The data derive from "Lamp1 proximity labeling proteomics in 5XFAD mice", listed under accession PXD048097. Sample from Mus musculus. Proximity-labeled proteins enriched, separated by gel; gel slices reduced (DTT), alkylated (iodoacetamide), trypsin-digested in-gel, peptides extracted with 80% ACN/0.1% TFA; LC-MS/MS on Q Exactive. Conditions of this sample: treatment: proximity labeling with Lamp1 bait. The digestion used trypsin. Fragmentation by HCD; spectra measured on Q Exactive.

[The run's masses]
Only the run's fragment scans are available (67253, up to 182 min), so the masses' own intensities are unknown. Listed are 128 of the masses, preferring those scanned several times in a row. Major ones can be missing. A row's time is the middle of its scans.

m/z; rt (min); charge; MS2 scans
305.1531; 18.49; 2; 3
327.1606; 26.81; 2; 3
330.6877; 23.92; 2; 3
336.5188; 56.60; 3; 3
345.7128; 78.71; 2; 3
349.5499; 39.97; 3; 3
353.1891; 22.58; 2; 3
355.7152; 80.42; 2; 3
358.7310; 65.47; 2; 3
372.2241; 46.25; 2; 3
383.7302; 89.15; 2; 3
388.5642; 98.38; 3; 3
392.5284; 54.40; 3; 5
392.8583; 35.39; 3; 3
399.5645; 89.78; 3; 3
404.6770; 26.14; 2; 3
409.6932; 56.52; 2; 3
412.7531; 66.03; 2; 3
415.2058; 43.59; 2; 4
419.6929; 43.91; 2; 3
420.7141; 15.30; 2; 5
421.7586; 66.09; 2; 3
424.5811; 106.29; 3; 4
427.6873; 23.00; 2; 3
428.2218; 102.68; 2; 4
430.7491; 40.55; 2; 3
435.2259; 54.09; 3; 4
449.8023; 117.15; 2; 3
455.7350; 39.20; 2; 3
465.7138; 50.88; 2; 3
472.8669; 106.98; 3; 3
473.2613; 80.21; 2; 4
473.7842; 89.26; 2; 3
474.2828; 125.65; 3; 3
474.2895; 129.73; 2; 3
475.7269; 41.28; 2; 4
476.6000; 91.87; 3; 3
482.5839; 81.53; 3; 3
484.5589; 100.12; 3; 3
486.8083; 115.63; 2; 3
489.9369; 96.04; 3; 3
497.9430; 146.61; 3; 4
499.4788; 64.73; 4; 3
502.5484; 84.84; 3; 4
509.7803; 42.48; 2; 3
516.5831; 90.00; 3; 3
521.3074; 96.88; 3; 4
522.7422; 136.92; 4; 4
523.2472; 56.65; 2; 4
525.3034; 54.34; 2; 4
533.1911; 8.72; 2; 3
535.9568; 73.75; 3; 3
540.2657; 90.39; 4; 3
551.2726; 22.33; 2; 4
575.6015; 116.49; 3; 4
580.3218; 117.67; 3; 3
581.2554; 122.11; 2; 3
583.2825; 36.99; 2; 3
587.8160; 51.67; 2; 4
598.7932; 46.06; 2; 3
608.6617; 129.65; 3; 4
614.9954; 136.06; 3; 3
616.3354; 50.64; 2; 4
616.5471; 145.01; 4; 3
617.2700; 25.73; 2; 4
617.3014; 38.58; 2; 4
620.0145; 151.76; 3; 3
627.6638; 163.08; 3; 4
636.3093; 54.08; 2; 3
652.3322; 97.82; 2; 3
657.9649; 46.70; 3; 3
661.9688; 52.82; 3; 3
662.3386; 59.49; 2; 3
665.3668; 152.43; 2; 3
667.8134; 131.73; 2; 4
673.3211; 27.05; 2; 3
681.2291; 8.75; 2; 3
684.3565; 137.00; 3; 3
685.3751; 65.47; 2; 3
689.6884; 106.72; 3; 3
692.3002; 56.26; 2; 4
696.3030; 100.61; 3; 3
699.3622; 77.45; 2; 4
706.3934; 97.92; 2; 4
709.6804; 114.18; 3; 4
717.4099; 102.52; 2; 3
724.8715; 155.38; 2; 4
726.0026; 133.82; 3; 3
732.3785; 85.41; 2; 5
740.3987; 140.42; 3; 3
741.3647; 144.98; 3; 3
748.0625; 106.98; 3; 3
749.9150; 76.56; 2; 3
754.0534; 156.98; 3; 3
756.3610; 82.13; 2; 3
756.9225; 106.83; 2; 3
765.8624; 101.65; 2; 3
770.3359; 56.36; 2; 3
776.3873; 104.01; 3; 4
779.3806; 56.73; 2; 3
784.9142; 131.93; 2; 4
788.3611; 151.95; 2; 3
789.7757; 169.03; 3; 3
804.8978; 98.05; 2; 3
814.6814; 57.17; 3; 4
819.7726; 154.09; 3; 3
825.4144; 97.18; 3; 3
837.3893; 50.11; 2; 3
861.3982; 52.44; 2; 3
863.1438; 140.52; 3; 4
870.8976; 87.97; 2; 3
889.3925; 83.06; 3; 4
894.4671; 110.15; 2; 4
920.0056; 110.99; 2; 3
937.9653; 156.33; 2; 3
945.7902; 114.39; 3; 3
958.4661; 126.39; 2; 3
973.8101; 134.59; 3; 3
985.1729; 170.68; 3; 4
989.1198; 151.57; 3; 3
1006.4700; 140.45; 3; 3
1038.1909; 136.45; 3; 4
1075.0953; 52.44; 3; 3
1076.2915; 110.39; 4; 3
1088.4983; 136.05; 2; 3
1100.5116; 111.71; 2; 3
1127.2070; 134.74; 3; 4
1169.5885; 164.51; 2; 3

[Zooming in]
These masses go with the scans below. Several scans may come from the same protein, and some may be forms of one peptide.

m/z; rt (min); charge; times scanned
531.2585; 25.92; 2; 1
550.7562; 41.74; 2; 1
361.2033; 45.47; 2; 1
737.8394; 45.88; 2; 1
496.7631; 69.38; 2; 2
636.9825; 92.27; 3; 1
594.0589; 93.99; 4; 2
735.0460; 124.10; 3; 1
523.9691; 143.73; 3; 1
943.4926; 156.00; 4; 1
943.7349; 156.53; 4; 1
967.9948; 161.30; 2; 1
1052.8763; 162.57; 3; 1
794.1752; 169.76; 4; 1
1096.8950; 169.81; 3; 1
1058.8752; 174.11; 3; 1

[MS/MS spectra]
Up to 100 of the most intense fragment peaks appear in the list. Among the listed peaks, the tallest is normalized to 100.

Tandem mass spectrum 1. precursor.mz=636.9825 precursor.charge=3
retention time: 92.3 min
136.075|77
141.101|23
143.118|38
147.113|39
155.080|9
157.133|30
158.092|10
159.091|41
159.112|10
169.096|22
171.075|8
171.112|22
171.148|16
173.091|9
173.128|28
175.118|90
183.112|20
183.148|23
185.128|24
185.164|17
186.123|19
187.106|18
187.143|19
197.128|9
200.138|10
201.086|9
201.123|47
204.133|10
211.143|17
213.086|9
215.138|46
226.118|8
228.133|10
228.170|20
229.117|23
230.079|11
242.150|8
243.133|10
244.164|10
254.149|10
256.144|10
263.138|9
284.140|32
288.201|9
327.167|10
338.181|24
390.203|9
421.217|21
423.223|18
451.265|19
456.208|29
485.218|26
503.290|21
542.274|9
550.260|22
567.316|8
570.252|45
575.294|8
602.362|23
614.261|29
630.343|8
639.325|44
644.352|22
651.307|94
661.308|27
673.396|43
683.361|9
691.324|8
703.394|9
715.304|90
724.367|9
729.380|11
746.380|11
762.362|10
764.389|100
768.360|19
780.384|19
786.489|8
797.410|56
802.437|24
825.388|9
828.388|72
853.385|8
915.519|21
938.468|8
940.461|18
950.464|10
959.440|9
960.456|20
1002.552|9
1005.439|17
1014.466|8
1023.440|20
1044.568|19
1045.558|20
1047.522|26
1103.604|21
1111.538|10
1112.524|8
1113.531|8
Peak assignments:
mz,ion
175.118,y1+
485.218,y3+
614.261,y4+
715.304,y5+
828.388,y6+
1014.466,y7+
228.170,b2+
242.150,b5++
683.361,b7+
797.410,b8+
158.092,y1-NH3+
421.217,y3-CH4SO+
550.260,y4-CH4SO+
651.307,y5-CH4SO+
764.389,y6-CH4SO+
950.464,y7-CH4SO+
1047.522,y8-CH4SO+
211.143,b2-NH3+
780.384,b8-NH3+
390.203,b8-H2O++
639.325,b12-NH3++
327.167,int. PASA
456.208,int. PASAE
570.252,int. PASAEN
136.075,imm Y
159.091,imm W
Interpretation: VKPASAENPWLTEYM[+15.9949]R at M+1
Conf.: 99%
Other possibilities: none in contention
Protein: Centriole, cilia and spindle-associated protein (Ccsap, Q8QZT2)

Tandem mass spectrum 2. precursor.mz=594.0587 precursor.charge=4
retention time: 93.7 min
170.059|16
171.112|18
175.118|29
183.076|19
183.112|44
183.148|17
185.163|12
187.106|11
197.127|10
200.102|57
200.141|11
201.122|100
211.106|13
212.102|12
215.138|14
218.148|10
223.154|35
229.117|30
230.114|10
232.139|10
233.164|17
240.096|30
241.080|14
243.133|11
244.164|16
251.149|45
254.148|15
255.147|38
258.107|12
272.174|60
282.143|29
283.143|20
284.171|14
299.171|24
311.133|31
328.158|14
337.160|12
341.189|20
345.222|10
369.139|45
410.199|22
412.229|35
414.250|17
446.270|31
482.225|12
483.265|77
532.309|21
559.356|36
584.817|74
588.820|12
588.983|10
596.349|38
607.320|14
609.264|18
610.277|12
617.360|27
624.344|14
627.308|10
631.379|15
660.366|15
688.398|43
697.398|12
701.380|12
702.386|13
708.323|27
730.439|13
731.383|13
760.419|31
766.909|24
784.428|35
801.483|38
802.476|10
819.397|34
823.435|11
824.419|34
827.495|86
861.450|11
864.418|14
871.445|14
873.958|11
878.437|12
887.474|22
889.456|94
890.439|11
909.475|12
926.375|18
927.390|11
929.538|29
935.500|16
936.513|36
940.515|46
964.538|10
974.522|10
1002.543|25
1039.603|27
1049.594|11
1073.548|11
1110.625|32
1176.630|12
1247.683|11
Peak assignments:
mz,ion
284.171,y2+
341.189,y3+
412.229,y4+
483.265,y5+
596.349,y6+
697.398,y7+
784.428,y8+
940.515,y10+
1110.625,y12+
1247.683,y13+
624.344,y13++
731.383,y15++
766.909,y16++
824.419,y17++
873.958,y18++
909.475,y19++
229.117,b2+
627.308,b6+
211.106,b2-H2O+
282.143,b3-H2O+
410.199,b4-H2O+
610.277,b6-NH3+
201.122,a2+
200.102,int. AAG
299.171,int. VAQ
328.158,int. AQQ
337.160,int. AAGH
Interpretation: EVAQQAVDADVHAVGVSTLAAGHK
Conf.: 99%
Other possibilities: none in contention
Protein: Methylmalonyl-CoA mutase, mitochondrial (Mmut, P16332)
Likely also present: HLEINPDHPIVETLR [z=3] - y1+ 175.118, b2+ 251.149, b5+ 607.320, y5+ 617.360, y6+ 730.439, b7+ 819.397, y7+ 827.495, y10+ 1176.630

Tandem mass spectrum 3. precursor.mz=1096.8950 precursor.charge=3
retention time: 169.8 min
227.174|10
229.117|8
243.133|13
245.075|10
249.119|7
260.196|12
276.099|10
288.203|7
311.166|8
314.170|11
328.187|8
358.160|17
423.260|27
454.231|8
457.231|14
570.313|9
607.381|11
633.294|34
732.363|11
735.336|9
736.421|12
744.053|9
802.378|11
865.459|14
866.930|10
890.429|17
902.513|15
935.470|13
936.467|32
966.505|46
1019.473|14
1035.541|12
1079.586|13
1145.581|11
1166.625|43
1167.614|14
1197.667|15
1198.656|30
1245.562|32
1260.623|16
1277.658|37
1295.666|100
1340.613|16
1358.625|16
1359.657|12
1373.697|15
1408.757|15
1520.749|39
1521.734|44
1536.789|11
Peak assignments:
mz,ion
260.196,y2+
423.260,y3+
865.459,y14++
328.187,b3+
457.231,b4+
570.313,b5+
Interpretation: VLDEITLC[+57.0215]RTDLEIQYETLSEELTYLK at M+1
Conf.: 60%
Other possibilities: none in contention
Protein: Keratin, type I cytoskeletal 25 (Krt25, Q8VCW2) (or a close relative), a common contaminant, if the peptide is right

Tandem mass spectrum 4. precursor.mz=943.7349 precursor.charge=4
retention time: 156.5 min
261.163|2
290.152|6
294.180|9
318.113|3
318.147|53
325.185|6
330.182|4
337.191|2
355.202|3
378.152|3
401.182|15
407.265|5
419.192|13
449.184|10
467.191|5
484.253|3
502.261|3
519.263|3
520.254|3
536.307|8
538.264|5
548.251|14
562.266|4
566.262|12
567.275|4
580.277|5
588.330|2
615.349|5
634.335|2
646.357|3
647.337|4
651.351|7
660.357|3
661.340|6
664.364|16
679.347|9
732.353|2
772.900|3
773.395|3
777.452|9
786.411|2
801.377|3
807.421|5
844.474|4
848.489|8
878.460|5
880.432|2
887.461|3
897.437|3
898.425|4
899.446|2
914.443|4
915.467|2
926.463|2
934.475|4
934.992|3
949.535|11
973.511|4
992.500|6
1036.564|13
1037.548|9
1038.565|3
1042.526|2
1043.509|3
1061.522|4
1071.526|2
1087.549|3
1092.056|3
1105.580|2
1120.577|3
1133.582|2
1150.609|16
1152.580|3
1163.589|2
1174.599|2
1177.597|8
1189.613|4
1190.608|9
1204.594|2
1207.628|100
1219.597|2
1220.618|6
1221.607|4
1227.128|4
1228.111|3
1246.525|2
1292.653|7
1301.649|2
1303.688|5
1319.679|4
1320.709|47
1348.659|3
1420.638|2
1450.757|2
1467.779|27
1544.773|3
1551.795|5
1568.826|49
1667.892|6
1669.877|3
Peak assignments:
mz,ion
660.357,y6+
807.421,y7+
878.460,y8+
992.500,y9+
1105.580,y10+
1220.618,y11+
1319.679,y12+
915.467,y35++++
647.337,b11++
1042.526,b19++
1092.056,b20++
1120.577,b21++
1177.597,b23++
1227.128,b24++
1301.649,y12-H2O+
651.351,y12-H2O++
786.411,y16-H2O++
Interpretation: LVQ[+0.9840]FQAPHLEEPHLGLESGVGGGVVDLNAFDSTLPK
Conf.: 30%
Other possibilities: LVQFQ[+0.9840]APHLEEPHLGLESGVGGGVVDLNAFDSTLPK (30%)
Positional isomers that this scan does not fully resolve.
Protein: Oxaloacetate tautomerase Fahd2a, mitochondrial (Fahd2a, Q3TC72), if the peptide is right

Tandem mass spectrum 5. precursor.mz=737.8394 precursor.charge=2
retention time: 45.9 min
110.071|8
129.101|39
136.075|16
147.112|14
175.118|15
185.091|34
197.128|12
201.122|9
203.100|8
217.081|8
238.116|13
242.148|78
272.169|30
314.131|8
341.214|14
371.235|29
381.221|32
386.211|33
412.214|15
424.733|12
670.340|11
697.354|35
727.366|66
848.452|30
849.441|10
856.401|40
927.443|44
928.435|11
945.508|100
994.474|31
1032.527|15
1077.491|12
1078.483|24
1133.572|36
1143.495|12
Peak assignments:
mz,ion
175.118,y1+
272.169,y2+
371.235,y3+
670.340,y6+
727.366,y7+
856.401,y8+
927.443,y9+
203.100,b2+
185.091,b2-H2O+
314.131,b3-H2O+
Interpretation: TTESEAEGPSDVPR
Conf.: 99%
Other possibilities: none in contention
Protein: F-box only protein 41 (Fbxo41, Q6NS60)

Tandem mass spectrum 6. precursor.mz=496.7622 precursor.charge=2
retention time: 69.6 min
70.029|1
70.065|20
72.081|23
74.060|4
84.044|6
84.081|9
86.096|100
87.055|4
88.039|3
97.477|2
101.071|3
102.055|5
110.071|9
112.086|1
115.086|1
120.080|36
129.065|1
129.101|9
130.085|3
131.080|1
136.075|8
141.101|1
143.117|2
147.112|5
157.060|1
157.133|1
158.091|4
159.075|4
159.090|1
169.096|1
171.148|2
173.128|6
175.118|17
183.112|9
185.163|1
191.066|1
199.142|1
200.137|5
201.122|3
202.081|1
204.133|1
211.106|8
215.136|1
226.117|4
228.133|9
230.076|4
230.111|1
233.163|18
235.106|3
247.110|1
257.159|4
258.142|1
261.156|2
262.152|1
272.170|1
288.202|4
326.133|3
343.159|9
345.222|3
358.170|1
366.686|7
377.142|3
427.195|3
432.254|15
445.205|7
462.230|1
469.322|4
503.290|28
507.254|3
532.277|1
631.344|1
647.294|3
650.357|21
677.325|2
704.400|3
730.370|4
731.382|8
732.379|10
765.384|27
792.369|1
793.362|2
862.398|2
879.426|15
Peak assignments:
mz,ion
175.118,y1+
345.222,y3+
432.254,y4+
503.290,y5+
650.357,y6+
765.384,y7+
879.426,y8+
228.133,b2+
343.159,b3+
158.091,y1-NH3+
257.159,y2-NH3+
862.398,y8-NH3+
211.106,b2-NH3+
326.133,b3-NH3+
200.137,a2+
131.080,int. AS-CO
159.075,int. AS
202.081,int. ND-CO
230.076,int. ND
230.111,int. ASA
258.142,int. SAV
377.142,int. NDF
72.081,imm V
86.096,imm L/I
87.055,imm N
88.039,imm D
112.086,imm R-NH3
120.080,imm F
Interpretation: LNDFASAVR
Conf.: 99%
Other possibilities: none in contention
Protein: Cytochrome c oxidase subunit 5A, mitochondrial (Cox5a, P12787)

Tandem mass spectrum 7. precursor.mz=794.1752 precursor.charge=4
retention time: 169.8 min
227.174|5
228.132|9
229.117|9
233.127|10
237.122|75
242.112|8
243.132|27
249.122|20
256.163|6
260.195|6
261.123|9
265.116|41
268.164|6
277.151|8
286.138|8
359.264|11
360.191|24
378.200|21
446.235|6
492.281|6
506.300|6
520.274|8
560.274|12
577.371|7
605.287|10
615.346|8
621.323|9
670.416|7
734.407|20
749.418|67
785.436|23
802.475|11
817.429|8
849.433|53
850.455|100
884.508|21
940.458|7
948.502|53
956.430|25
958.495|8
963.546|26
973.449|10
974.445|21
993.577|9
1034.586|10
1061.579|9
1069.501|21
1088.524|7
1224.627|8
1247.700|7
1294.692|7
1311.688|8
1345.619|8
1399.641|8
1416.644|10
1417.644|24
Peak assignments:
mz,ion
260.195,y2+
359.264,y3+
506.300,y4+
621.323,y5+
734.407,y6+
849.433,y7+
948.502,y8+
1061.579,y9+
1311.688,y11+
265.116,b2+
378.200,b3+
520.274,b5+
785.436,y7-CH4SO+
884.508,y8-CH4SO+
360.191,b3-H2O+
615.346,b6-H2O+
237.122,a2+
492.281,a5+
256.163,int. LAA
446.235,int. GKPY
Interpretation: TYLAALETLDNGKPYVISYLVDLDM[+15.9949]VLK
Conf.: 90%
Other possibilities: none in contention
Protein: Aldehyde dehydrogenase, mitochondrial (Aldh2, P47738)

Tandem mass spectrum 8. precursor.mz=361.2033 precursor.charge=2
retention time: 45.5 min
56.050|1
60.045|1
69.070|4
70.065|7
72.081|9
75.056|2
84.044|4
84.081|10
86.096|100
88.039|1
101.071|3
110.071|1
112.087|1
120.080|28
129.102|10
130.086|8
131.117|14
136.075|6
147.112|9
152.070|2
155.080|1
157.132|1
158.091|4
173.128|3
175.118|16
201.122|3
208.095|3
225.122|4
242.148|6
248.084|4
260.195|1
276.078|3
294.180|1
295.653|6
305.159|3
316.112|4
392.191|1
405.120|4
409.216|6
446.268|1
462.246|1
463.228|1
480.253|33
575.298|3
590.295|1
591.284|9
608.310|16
Peak assignments: none made
Interpretation: not identified

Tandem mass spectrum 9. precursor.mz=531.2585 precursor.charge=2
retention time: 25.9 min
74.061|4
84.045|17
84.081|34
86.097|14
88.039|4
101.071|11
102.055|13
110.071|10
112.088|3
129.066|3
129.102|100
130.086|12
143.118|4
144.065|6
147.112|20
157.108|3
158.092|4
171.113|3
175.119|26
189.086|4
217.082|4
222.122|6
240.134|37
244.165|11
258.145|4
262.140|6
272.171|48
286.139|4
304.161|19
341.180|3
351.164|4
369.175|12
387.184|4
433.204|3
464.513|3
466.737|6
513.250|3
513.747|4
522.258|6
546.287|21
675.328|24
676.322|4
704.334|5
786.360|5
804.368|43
Peak assignments:
mz,ion
175.119,y1+
304.161,y2+
433.204,y3+
546.287,y4+
675.328,y5+
804.368,y6+
466.737,y7++
258.145,b2+
387.184,b3+
157.108,y1-H2O+
158.092,y1-NH3+
786.360,y6-H2O+
240.134,b2-H2O+
369.175,b3-H2O+
102.055,a1+
522.258,precursor-H2O++
84.045,imm E-H2O
84.081,imm K-NH3
86.097,imm L/I
112.088,imm R-NH3
Interpretation: EKEELEER
Conf.: 99%
Other possibilities: none in contention
Protein: F-box only protein 41 (Fbxo41, Q6NS60)

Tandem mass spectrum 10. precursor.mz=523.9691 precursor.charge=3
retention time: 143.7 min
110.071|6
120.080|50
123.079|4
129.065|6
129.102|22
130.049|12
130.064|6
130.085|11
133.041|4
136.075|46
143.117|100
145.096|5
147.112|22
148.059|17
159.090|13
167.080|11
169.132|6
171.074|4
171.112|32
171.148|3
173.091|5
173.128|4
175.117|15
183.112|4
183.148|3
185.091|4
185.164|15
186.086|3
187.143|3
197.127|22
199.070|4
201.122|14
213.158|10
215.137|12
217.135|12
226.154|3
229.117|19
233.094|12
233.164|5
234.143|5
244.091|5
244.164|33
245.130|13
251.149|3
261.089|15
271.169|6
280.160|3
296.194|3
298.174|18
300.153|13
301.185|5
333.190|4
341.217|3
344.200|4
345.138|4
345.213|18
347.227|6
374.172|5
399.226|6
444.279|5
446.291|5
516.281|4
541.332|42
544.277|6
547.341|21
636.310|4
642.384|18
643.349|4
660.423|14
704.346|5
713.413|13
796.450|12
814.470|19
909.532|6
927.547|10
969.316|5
Peak assignments:
mz,ion
147.112,y1+
244.164,y2+
345.213,y3+
444.279,y4+
541.332,y5+
271.169,y5++
642.384,y6+
713.413,y7+
814.470,y8+
927.547,y9+
171.112,b2+
300.153,b3+
544.277,b5+
643.349,b6+
129.102,y1-H2O+
130.085,y1-NH3+
226.154,y2-H2O+
796.450,y8-H2O+
399.226,y8-NH3++
909.532,y9-H2O+
143.117,a2+
516.281,a5+
145.096,int. TA-CO
169.132,int. PV-CO
173.091,int. TA
173.128,int. VT-CO
183.112,int. VT-H2O
185.164,int. LV-CO
187.143,int. LT-CO
197.127,int. PV
201.122,int. VT
213.158,int. LV
215.137,int. LT
217.135,int. ML-CO
233.094,int. EM-CO
245.130,int. ML
261.089,int. EM
298.174,int. TPV
344.200,int. MLV
374.172,int. LEM
Interpretation: GLEMLVLTATPVTPK
Conf.: 99%
Other possibilities: none in contention
Protein: F-box only protein 41 (Fbxo41, Q6NS60)

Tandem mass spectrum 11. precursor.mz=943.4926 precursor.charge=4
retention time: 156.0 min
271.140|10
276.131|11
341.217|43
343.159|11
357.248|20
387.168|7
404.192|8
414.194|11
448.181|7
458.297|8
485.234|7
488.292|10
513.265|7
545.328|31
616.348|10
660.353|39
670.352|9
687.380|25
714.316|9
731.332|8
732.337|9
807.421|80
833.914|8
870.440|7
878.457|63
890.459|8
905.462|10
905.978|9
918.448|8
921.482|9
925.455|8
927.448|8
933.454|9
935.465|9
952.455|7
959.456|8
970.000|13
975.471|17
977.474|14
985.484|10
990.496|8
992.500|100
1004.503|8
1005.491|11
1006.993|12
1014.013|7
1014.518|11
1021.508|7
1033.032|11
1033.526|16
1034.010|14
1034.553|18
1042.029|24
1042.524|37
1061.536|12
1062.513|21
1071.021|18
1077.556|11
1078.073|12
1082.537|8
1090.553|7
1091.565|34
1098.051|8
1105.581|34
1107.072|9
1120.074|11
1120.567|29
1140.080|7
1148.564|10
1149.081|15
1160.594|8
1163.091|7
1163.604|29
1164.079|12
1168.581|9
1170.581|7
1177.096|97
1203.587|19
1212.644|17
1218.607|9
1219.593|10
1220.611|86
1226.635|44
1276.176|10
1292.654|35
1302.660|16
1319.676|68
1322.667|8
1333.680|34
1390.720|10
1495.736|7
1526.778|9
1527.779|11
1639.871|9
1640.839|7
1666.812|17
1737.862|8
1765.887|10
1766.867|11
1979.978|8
Peak assignments:
mz,ion
357.248,y3+
458.297,y4+
545.328,y5+
660.353,y6+
807.421,y7+
878.457,y8+
992.500,y9+
1105.581,y10+
1220.611,y11+
1319.676,y12+
341.217,b3+
488.292,b4+
616.348,b5+
687.380,b6+
921.482,b8+
1163.604,b10+
1292.654,b11+
1526.778,b13+
1639.871,b14+
970.000,b17++
1042.029,b19++
1091.565,b20++
1120.074,b21++
1177.096,b23++
1226.635,b24++
1276.176,b25++
1333.680,b26++
975.471,y9-NH3+
1203.587,y11-NH3+
1302.660,y12-NH3+
670.352,b6-NH3+
1004.503,b18-H2O++
1033.032,b19-H2O++
1033.526,b19-NH3++
1140.080,b22-NH3++
1168.581,b23-NH3++
271.140,int. GVGG
276.131,int. QF
343.159,int. DLN
404.192,int. QFQ
414.194,int. DLNA
448.181,int. NAFD
1042.524,b19++ 13C
1120.567,b21++ 13C
1527.779,b13+ 13C
Interpretation: LVQFQAPHLEEPHLGLESGVGGGVVDLNAFDSTLPK
Conf.: 99%
Other possibilities: none in contention
Protein: Oxaloacetate tautomerase Fahd2a, mitochondrial (Fahd2a, Q3TC72)

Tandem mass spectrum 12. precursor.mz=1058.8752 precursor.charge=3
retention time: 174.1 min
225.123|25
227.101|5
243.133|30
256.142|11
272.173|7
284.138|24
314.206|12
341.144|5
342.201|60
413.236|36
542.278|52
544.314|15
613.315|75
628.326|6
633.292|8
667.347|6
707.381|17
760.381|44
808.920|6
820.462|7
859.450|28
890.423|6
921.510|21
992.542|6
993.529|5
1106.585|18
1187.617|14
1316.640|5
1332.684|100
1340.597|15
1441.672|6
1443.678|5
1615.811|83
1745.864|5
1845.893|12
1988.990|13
Peak assignments:
mz,ion
544.314,y4+
707.381,y5+
820.462,y6+
921.510,y7+
992.542,y8+
1106.585,y9+
1332.684,y11+
1615.811,y13+
1845.893,y15+
243.133,b2+
342.201,b3+
413.236,b4+
542.278,b5+
613.315,b6+
760.381,b7+
859.450,b8+
1187.617,b11+
225.123,b2-H2O+
314.206,a3+
227.101,int. EP
256.142,int. PW-CO
284.138,int. PW
341.144,int. PEN
Interpretation: [+42.0106]-SLVAEAFVSQIAATEPWPENATLYQQLR
Conf.: 99%
Other possibilities: none in contention
Protein: Metaxin-2 (Mtx2, O88441)

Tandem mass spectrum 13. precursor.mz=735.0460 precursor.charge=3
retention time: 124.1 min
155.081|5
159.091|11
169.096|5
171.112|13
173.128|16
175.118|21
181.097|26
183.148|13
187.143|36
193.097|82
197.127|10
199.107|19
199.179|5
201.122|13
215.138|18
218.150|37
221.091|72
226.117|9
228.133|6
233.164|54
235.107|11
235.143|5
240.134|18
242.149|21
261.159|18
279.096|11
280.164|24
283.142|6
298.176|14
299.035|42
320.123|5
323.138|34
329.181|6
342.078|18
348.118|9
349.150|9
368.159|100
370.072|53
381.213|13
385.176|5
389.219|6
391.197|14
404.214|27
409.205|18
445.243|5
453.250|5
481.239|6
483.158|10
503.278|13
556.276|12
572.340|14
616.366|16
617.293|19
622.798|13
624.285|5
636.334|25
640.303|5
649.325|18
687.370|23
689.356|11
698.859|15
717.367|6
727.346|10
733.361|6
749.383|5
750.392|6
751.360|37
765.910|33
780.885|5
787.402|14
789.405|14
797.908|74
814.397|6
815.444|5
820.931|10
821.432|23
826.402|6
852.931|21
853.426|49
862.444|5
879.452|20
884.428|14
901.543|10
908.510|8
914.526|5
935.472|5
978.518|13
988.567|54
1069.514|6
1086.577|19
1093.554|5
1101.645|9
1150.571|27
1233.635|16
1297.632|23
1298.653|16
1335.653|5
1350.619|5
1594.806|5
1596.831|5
Peak assignments:
mz,ion
218.150,y2+
636.334,y6+
751.360,y7+
879.452,y8+
978.518,y9+
1093.554,y10+
1150.571,y11+
1297.632,y12+
649.325,y12++
698.859,y13++
749.383,y14++
1594.806,y15+
797.908,y15++
221.091,b2+
368.159,b3+
481.239,b4+
201.122,y2-NH3+
572.340,y6-CH4SO+
733.361,y7-H2O+
862.444,y8-NH3+
914.526,y9-CH4SO+
1086.577,y11-CH4SO+
1233.635,y12-CH4SO+
765.910,y15-CH4SO++
789.405,y15-NH3++
852.931,y16-H2O++
853.426,y16-NH3++
193.097,a2+
453.250,a4+
280.164,int. PTV-H2O
298.176,int. PTV
320.123,int. FGD
389.219,int. FIQ
445.243,int. PTVF
617.293,int. PTVFGD
Interpretation: GYFIQPTVFGDVKDGM[+15.9949]TIAK
Conf.: 90%
Other possibilities: none in contention
Protein: Aldehyde dehydrogenase, mitochondrial (Aldh2, P47738)

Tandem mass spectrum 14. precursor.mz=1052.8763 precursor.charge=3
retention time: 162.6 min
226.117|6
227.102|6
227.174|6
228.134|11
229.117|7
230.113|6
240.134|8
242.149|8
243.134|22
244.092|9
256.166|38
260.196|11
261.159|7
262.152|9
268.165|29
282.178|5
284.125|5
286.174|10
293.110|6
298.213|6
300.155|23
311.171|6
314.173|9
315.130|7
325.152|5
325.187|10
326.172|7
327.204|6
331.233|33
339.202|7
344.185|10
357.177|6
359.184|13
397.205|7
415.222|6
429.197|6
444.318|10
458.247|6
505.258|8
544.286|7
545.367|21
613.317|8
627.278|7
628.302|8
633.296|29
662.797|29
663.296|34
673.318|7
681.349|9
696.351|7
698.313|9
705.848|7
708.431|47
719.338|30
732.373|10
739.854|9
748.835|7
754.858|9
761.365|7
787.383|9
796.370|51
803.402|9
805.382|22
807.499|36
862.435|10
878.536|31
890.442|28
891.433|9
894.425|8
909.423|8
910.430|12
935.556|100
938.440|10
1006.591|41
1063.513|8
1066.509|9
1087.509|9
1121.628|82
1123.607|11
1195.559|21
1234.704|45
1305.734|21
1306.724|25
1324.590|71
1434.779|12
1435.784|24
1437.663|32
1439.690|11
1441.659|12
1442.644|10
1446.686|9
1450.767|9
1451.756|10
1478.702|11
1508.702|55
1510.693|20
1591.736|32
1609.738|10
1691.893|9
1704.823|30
Peak assignments:
mz,ion
260.196,y2+
331.233,y3+
444.318,y4+
545.367,y5+
708.431,y6+
807.499,y7+
878.536,y8+
935.556,y9+
1006.591,y10+
1121.628,y11+
1234.704,y12+
1305.734,y13+
1434.779,y14+
300.155,b3+
544.286,b5+
673.318,b6+
938.440,b8+
1066.509,b9+
1195.559,b10+
1324.590,b11+
662.797,b11++
1437.663,b12+
719.338,b12++
1508.702,b13+
754.858,b13++
1609.738,b14+
805.382,b14++
1591.736,b14-H2O+
796.370,b14-H2O++
1704.823,b15-H2O+
228.134,int. GAV
229.117,int. DL
243.134,int. EL
244.092,int. DAG
268.165,int. LAT-H2O
286.174,int. LAT
298.213,int. LAL
314.173,int. ELA
315.130,int. DAGA
357.177,int. LDAG
415.222,int. ELAT
429.197,int. EALD
663.296,b11++ 13C
Interpretation: LADLMEQHQEELATIEALDAGAVYTLALK
Conf.: 99%
Other possibilities: none in contention
Protein: Cytosolic 10-formyltetrahydrofolate dehydrogenase (Aldh1l1, Q8R0Y6)

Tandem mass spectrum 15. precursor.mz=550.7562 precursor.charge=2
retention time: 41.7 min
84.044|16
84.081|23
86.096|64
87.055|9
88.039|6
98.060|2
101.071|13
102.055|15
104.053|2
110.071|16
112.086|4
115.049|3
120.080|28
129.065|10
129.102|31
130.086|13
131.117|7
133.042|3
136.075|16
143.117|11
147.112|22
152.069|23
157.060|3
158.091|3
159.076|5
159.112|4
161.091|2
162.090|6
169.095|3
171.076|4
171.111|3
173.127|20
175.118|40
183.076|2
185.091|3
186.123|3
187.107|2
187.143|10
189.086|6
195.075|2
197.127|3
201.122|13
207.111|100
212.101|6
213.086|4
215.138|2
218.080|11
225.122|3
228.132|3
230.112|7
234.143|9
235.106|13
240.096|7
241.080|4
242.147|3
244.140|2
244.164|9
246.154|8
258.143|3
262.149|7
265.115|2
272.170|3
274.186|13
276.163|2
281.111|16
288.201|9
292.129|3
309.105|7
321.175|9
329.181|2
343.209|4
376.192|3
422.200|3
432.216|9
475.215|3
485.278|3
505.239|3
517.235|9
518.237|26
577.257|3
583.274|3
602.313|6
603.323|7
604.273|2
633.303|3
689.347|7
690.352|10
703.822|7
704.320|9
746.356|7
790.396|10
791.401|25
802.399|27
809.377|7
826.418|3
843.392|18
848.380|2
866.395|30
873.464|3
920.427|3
Peak assignments:
mz,ion
147.112,y1+
234.143,y2+
321.175,y3+
809.377,y8+
866.395,y9+
235.106,b2+
292.129,b3+
129.102,y1-H2O+
130.086,y1-NH3+
802.399,y9-CH4SO+
848.380,y9-H2O+
207.111,a2+
84.081,imm K-NH3
86.096,imm L/I
87.055,imm N
104.053,imm M
120.080,imm F
Interpretation: SFGGGM[+15.9949]NLSSK
Conf.: 99%
Other possibilities: none in contention
Protein: Mitochondrial-processing peptidase subunit beta (Pmpcb, Q9CXT8)

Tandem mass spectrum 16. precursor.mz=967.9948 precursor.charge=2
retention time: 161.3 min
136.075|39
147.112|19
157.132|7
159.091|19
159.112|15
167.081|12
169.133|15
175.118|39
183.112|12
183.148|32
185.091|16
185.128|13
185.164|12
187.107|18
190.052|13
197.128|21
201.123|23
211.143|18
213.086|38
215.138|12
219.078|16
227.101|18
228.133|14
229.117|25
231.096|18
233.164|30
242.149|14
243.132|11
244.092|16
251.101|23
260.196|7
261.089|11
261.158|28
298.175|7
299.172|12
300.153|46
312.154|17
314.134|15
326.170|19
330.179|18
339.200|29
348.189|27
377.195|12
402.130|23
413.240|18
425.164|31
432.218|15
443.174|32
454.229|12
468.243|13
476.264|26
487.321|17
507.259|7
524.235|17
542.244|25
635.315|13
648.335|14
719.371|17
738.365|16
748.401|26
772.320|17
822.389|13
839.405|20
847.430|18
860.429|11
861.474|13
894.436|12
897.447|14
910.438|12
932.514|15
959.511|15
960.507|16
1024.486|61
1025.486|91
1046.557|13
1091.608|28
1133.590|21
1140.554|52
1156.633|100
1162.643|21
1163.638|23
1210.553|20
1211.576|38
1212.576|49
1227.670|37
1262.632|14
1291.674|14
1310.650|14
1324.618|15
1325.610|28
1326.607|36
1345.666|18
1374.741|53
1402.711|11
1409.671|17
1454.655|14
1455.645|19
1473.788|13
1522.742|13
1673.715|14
Peak assignments:
mz,ion
147.112,y1+
507.259,y5+
635.315,y6+
748.401,y7+
861.474,y8+
932.514,y9+
1046.557,y10+
1133.590,y11+
1262.632,y12+
1409.671,y13+
1522.742,y14+
185.128,b2+
300.153,b3+
413.240,b4+
201.123,y2-NH3+
1345.666,y13-CH4SO+
157.132,a2+
Interpretation: ALDLLM[+15.9949]ESNAIIQSMAAK
Conf.: 90%
Other possibilities: none in contention
Protein: 2-amino-3-ketobutyrate coenzyme A ligase, mitochondrial (Gcat, O88986)
Likely also present: LFSMENWGGATFDVAMR [z=2] - y1+ 175.118, b2+ 261.158, b3+ 348.189, y3+ 377.195, y4+ 476.264, y7+ 839.405, y8+ 910.438, y10+ 1024.486, y11+ 1210.553

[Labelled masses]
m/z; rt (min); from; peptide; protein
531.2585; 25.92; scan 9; EKEELEER; Fbxo41
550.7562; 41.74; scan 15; SFGGGM[+15.9949]NLSSK; Pmpcb
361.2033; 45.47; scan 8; not assigned; -
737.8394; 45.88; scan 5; TTESEAEGPSDVPR; Fbxo41
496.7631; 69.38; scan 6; LNDFASAVR; Cox5a
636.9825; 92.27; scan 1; VKPASAENPWLTEYM[+15.9949]R at M+1; Ccsap
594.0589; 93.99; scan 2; EVAQQAVDADVHAVGVSTLAAGHK; Mmut
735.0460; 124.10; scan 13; GYFIQPTVFGDVKDGM[+15.9949]TIAK; Aldh2
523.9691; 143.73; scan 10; GLEMLVLTATPVTPK; Fbxo41
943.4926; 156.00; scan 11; LVQFQAPHLEEPHLGLESGVGGGVVDLNAFDSTLPK; Fahd2a
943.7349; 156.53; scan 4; LVQ[+0.9840]FQAPHLEEPHLGLESGVGGGVVDLNAFDSTLPK (only a guess); Fahd2a, if the peptide is right
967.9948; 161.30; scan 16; ALDLLM[+15.9949]ESNAIIQSMAAK; Gcat
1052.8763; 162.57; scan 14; LADLMEQHQEELATIEALDAGAVYTLALK; Aldh1l1
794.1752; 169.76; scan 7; TYLAALETLDNGKPYVISYLVDLDM[+15.9949]VLK; Aldh2
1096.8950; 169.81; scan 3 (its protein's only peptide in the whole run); VLDEITLC[+57.0215]RTDLEIQYETLSEELTYLK at M+1 (uncertain); Krt25 (or a close relative), a contaminant, if the peptide is right (rests on one peptide)
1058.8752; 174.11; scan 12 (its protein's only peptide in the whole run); [+42.0106]-SLVAEAFVSQIAATEPWPENATLYQQLR; Mtx2 (rests on one peptide)

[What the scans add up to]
- Scans 5, 9 and 10: 3 peptides of F-box only protein 41 (Fbxo41, Q6NS60). These scans cover residues 259-266, 491-504 and 794-808 of its 873 residues.
- Scans 7 and 13: 2 peptides of Aldehyde dehydrogenase, mitochondrial (Aldh2, P47738). These scans cover residues 119-146 and 397-416 of its 519 residues.